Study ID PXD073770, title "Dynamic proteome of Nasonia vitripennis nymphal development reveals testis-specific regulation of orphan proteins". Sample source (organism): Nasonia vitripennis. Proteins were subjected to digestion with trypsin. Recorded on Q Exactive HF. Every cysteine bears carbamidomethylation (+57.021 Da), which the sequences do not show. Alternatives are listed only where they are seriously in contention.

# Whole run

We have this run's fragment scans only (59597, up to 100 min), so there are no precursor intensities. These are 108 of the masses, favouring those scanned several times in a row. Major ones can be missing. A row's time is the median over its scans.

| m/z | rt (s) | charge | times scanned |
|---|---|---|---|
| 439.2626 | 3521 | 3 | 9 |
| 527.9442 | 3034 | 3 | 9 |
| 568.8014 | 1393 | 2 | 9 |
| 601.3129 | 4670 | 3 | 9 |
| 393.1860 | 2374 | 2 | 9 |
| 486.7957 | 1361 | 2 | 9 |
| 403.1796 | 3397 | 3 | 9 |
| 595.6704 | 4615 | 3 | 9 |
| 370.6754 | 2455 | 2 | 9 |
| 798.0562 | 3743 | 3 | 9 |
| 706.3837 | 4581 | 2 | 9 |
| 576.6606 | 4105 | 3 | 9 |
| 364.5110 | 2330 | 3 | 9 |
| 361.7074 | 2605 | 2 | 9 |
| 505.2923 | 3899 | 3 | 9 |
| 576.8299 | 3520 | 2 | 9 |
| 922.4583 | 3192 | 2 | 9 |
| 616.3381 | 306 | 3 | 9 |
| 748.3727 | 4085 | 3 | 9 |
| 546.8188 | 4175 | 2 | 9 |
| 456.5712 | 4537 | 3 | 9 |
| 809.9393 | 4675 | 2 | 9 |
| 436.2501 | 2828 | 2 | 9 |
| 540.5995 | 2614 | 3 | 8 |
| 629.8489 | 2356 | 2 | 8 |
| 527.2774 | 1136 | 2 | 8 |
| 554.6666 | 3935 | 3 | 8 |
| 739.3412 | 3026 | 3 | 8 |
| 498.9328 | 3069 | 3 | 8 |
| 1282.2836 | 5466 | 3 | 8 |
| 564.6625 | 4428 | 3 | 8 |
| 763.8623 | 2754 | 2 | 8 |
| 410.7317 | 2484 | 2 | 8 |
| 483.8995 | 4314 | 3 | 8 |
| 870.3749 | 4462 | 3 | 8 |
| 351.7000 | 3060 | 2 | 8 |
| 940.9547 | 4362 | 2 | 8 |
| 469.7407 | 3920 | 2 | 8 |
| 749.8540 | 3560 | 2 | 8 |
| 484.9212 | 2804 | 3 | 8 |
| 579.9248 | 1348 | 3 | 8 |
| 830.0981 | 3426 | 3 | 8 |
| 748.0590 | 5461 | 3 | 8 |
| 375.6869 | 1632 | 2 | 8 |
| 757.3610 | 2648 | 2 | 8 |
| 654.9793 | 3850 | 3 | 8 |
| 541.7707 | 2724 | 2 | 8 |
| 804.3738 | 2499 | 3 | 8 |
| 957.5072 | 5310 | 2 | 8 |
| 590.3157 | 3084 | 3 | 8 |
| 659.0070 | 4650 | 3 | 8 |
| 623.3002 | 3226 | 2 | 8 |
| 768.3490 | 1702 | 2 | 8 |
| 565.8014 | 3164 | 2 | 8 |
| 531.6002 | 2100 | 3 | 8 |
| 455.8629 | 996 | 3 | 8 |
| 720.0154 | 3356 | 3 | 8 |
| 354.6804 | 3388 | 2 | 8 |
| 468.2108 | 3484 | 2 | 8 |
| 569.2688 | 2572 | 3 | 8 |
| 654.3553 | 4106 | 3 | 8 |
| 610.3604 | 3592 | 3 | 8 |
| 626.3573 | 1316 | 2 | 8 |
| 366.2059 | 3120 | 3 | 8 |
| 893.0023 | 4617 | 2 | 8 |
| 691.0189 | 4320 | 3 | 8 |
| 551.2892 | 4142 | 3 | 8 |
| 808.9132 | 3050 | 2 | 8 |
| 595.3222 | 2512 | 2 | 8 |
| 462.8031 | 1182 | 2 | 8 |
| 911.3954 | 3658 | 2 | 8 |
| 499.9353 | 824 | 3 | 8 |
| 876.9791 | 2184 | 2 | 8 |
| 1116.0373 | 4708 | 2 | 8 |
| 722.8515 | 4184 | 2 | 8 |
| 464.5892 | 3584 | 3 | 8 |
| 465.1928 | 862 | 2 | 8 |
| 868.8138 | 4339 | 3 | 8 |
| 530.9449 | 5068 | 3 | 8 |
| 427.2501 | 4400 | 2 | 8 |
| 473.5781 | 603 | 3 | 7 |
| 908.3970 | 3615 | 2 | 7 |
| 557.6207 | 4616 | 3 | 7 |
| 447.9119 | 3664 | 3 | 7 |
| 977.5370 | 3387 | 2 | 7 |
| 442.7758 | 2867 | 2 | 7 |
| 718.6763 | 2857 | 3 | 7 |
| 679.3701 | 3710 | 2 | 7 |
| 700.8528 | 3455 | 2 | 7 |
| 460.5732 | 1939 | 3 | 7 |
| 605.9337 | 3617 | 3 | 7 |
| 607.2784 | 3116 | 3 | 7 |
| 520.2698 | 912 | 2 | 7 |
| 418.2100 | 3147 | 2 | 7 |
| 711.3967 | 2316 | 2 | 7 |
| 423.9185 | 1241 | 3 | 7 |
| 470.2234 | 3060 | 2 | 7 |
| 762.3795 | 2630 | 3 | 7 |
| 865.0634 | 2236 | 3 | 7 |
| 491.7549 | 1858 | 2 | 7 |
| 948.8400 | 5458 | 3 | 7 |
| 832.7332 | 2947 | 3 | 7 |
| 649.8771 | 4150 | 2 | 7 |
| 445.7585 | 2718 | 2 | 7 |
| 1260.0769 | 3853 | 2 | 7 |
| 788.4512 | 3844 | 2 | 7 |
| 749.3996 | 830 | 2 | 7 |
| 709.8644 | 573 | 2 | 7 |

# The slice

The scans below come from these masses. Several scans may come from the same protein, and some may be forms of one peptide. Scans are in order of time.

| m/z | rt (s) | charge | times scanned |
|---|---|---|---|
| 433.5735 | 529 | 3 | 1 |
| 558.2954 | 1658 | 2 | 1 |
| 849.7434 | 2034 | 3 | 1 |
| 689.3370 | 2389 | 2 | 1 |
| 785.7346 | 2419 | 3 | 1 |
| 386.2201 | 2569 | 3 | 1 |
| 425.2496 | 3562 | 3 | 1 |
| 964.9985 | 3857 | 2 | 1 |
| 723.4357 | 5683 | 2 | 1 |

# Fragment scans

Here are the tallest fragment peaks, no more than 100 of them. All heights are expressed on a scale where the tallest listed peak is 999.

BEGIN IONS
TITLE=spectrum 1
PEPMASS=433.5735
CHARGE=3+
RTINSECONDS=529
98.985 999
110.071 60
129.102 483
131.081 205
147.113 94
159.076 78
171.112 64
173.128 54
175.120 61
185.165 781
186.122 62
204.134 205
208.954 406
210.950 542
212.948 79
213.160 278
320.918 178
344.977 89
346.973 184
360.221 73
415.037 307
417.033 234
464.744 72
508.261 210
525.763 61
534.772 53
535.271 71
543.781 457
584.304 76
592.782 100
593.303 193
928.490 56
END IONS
Top hit: IVASTDKSHGVGK (near certain)
Source protein: Uncharacterized protein (100121968, A0A7M7H4F3)
What each peak is: {"Imm-H": 110.07, "y1-H2O": 129.10, "y1": 147.11, "a2": 185.17, "y2-H2O": 186.12, "y2": 204.13, "b2": 213.16, "y4": 360.22, "y9 2+": 464.74, "y10 2+": 508.26, "y11-H2O 2+": 534.77, "y11-NH3 2+": 535.27, "y11 2+": 543.78, "y6": 584.30, "y12 2+": 593.30, "y9": 928.49}

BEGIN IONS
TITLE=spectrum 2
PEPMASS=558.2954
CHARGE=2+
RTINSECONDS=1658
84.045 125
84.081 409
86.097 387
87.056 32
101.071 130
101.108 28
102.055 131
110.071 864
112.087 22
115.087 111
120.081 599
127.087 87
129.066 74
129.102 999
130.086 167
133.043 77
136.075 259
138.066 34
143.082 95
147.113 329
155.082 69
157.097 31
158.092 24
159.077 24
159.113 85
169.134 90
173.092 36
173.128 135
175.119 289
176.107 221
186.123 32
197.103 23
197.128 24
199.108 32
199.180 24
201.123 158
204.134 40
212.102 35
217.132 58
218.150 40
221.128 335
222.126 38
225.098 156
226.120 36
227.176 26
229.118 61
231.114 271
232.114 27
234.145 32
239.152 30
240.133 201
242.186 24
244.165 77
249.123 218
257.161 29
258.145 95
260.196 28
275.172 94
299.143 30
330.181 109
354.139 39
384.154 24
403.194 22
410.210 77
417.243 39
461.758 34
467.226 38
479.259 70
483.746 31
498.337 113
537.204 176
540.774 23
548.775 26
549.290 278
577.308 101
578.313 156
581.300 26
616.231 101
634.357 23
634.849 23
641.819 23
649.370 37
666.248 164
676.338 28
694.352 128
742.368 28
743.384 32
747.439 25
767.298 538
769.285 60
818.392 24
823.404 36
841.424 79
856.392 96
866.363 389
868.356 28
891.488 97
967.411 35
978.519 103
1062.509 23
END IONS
Top hit: HSEIVAGFQK (near certain)
Source protein: Uncharacterized protein (100121968, A0A7M7H4F3)
What each peak is: {"Imm-E-H2O": 84.05, "Imm-K-NH3": 84.08, "Imm-L/I": 86.10, "Imm-Q": 101.07, "Imm-K": 101.11, "Imm-E": 102.06, "Imm-H": 110.07, "Imm-F": 120.08, "y1-H2O": 129.10, "y1-NH3": 130.09, "y1": 147.11, "a2": 197.10, "b2": 225.10, "y2-H2O": 257.16, "y2-NH3": 258.15, "y2": 275.17, "b3": 354.14, "b4": 467.23, "y4": 479.26, "prec-H2O 2+": 549.29, "y6": 649.37, "b7-H2O": 676.34, "b7": 694.35, "b8-H2O": 823.40, "b8": 841.42, "y8": 891.49, "y9": 978.52}
Probably co-isolated: FTVTESCDR (2+), giving y1 175.12, b2 249.12, y4 537.20, y5 666.25, y6 767.30, y7 866.36, y8 967.41

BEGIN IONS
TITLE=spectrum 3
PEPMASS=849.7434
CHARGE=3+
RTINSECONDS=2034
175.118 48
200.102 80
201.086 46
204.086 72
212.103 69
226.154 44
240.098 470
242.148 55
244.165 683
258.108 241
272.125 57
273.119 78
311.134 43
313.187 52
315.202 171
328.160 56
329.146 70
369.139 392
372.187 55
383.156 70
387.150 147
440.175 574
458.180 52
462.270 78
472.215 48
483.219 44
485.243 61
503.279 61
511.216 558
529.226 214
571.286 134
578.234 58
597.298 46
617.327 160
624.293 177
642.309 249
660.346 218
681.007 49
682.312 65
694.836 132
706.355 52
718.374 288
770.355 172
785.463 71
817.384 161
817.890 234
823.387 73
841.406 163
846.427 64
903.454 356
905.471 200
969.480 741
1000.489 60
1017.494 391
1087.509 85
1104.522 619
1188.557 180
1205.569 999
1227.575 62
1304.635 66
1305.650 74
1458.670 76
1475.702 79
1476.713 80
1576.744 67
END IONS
Top hit: unidentified
Some peaks fit a peptide that may have been co-isolated: EQEAALQAQTGNVTSNGQTNSTAPK (3+), giving y2 244.17, b2 258.11, y3 315.20, b3 387.15, y5 503.28, b5 529.23, y6 617.33, b6 642.31, y7 718.37, b8 841.41, y8 846.43, y9 903.45, y10 1017.49, y11 1104.52, y12 1205.57, y15 1475.70

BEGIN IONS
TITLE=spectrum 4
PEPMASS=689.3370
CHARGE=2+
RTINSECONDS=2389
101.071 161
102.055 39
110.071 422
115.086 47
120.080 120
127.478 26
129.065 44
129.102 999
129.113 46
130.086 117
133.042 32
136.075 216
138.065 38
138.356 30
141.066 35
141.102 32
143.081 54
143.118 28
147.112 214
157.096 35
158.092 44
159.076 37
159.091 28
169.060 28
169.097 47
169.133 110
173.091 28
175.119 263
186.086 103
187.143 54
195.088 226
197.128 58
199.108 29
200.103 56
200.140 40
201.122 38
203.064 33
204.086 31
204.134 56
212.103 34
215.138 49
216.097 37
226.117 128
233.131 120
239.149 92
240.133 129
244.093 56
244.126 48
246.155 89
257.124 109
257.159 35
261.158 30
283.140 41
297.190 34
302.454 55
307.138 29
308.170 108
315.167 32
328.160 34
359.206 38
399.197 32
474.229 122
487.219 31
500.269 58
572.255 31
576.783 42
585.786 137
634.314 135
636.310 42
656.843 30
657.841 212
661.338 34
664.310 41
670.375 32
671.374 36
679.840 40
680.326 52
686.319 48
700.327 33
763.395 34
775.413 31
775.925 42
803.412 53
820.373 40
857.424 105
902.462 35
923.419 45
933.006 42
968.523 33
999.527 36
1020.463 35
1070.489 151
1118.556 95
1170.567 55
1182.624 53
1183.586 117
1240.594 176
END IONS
Top hit: HGIFCSSITEAR (very likely)
Source protein: SH2B adapter protein 1 (A0A7M7IXA8)
What each peak is: {"Imm-E": 102.06, "Imm-H": 110.07, "Imm-F": 120.08, "Imm-R": 129.11, "Imm-C(cam)": 133.04, "y1-NH3": 158.09, "y1": 175.12, "b2": 195.09, "y2": 246.16, "b3": 308.17, "prec-H2O 2+": 680.33, "y7": 763.40, "y8": 923.42, "y9": 1070.49, "y10": 1183.59, "y11": 1240.59}

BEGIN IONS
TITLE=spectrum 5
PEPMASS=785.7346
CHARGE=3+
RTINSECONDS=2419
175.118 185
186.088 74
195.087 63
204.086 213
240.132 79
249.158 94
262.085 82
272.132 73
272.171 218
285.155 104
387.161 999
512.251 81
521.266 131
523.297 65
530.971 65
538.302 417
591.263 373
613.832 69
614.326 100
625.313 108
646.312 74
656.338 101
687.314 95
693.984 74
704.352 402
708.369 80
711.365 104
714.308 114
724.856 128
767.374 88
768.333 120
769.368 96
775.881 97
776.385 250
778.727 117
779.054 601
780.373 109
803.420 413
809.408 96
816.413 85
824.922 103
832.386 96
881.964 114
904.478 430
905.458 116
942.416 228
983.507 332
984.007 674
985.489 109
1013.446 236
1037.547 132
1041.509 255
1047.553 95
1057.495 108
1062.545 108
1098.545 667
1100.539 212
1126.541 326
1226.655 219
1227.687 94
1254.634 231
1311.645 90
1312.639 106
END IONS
Top hit: no peptide assigned
Some peaks fit a peptide that may have been co-isolated: RDDPTEVEALKGHTVIGAACGR (3+), giving y1 175.12, b3 387.16, y6 591.26, y7 704.35, b6 714.31, y8 803.42, b8 942.42, y11 1098.55, b10 1126.54, b11 1254.63

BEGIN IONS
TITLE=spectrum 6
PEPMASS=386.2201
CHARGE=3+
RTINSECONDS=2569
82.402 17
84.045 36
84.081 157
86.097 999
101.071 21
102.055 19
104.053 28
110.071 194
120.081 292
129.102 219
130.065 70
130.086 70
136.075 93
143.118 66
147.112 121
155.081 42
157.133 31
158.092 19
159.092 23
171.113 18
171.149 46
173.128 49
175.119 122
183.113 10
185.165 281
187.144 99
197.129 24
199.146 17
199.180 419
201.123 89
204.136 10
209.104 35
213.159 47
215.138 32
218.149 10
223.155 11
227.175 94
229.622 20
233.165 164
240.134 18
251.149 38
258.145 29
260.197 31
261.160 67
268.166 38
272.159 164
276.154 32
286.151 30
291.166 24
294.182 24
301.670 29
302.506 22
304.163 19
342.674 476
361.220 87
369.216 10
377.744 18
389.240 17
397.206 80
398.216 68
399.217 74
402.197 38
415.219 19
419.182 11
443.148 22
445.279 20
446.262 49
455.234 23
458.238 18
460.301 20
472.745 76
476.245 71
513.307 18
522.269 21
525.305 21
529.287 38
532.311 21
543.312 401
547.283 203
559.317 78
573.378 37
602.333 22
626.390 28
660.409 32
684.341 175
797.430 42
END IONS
Top hit: VIFIHADVSR (near certain)
Source protein: Uncharacterized protein (100121968, A0A7M7H4F3)
What each peak is: {"Imm-L/I": 86.10, "Imm-H": 110.07, "Imm-F": 120.08, "y1-NH3": 158.09, "y1": 175.12, "a2": 185.17, "HA internal": 209.10, "b2": 213.16, "IH-CO internal": 223.16, "y4-H2O 2+": 229.62, "IF-CO internal": 233.17, "IH internal": 251.15, "IF internal": 261.16, "y6 2+": 342.67, "y3": 361.22, "FIH internal": 398.22, "y7 2+": 399.22, "y4-H2O": 458.24, "y8 2+": 472.75, "y4": 476.25, "y9 2+": 529.29, "y5": 547.28, "y6": 684.34, "y7": 797.43}

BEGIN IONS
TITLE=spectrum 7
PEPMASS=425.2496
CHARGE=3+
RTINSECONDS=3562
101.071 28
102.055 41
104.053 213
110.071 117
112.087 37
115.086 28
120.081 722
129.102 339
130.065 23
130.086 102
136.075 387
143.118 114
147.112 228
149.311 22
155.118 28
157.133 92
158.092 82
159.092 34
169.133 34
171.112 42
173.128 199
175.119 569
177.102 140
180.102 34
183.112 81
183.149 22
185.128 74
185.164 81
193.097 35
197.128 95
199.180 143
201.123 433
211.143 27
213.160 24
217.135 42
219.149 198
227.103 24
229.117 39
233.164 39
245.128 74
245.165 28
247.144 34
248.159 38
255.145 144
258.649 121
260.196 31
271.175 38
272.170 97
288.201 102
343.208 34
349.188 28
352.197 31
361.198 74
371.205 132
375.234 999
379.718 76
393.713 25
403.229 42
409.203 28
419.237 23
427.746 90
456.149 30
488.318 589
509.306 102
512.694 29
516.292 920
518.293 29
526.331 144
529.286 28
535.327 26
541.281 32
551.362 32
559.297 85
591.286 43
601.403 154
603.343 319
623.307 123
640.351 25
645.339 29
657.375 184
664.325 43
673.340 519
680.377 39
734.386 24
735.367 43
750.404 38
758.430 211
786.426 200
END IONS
Top hit: GFRPTNLLSLR (near certain)
Source protein: Sugar phosphate phosphatase (100121092, A0A7M7G664)
What each peak is: {"Imm-R-NH3": 112.09, "Imm-F": 120.08, "y1-NH3": 158.09, "y1": 175.12, "a2": 177.10, "y2-NH3": 271.18, "y2": 288.20, "b3": 361.20, "y3": 375.23, "b7 2+": 393.71, "y4": 488.32, "y9 2+": 535.33, "b5": 559.30, "y5": 601.40, "b6": 673.34, "a7": 758.43, "b7": 786.43}

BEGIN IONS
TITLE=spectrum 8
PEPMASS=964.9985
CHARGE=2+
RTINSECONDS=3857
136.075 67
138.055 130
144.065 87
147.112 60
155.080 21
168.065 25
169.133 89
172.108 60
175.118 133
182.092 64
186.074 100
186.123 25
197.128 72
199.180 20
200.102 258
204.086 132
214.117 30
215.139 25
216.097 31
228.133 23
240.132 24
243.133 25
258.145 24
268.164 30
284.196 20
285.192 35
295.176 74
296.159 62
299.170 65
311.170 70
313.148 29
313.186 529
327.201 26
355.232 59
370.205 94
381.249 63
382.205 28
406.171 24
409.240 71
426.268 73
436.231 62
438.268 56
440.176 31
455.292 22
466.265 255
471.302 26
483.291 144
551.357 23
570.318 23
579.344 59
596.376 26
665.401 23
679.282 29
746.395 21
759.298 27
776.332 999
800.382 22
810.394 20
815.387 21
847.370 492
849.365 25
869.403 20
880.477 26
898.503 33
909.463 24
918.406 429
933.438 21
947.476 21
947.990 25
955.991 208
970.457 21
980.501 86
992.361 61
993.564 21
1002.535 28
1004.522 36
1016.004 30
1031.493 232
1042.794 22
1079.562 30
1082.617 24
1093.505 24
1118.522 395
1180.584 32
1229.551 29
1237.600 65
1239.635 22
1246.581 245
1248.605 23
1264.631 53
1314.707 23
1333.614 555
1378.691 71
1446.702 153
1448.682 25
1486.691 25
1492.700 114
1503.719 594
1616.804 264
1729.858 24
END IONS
Top hit: QAIIGLSQSLAAPCNTER (near certain)
Source protein: Uncharacterized protein (100121968, A0A7M7H4F3)
What each peak is: {"a2": 172.11, "y1": 175.12, "b2-H2O": 182.09, "b2": 200.10, "SQ internal": 216.10, "AAP internal": 240.13, "GLS internal": 258.15, "IIG internal": 284.20, "a3": 285.19, "b3-H2O": 295.18, "b3-NH3": 296.16, "b3": 313.19, "AIIG internal": 355.23, "b4-NH3": 409.24, "b4": 426.27, "b5-NH3": 466.27, "b5": 483.29, "b6-NH3": 579.34, "b6": 596.38, "b7-H2O": 665.40, "y5": 679.28, "y6": 776.33, "y7": 847.37, "b9": 898.50, "y8": 918.41, "prec-H2O 2+": 955.99, "b10-H2O": 993.56, "y9": 1031.49, "b11": 1082.62, "y10": 1118.52, "y11-NH3": 1229.55, "y11": 1246.58, "y12": 1333.61, "y13": 1446.70, "y14-NH3": 1486.69, "y14": 1503.72, "y15": 1616.80}

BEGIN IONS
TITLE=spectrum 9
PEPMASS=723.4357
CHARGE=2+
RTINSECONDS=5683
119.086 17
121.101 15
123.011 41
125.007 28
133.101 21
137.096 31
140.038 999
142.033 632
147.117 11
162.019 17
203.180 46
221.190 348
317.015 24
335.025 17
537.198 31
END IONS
Top hit: unidentified

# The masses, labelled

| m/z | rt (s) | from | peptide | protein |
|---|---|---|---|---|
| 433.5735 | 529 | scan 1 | IVASTDKSHGVGK | Uncharacterized protein (A0A7M7H4F3) |
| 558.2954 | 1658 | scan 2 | HSEIVAGFQK | Uncharacterized protein (A0A7M7H4F3) |
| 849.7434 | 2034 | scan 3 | no label | - |
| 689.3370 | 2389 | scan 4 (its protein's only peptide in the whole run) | HGIFCSSITEAR | SH2B adapter protein 1 (A0A7M7IXA8) (rests on one peptide) |
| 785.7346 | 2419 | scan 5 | no label | - |
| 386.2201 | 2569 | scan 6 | VIFIHADVSR | Uncharacterized protein (A0A7M7H4F3) |
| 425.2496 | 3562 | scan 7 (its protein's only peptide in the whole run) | GFRPTNLLSLR | Sugar phosphate phosphatase (A0A7M7G664) (rests on one peptide) |
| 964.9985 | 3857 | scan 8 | QAIIGLSQSLAAPCNTER | Uncharacterized protein (A0A7M7H4F3) |
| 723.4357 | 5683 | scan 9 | no label | - |

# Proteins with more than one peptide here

- Scans 1, 2, 6 and 8: 4 peptides of Uncharacterized protein (100121968, A0A7M7H4F3). These scans cover residues 86-118 and 197-214 of its 337 residues.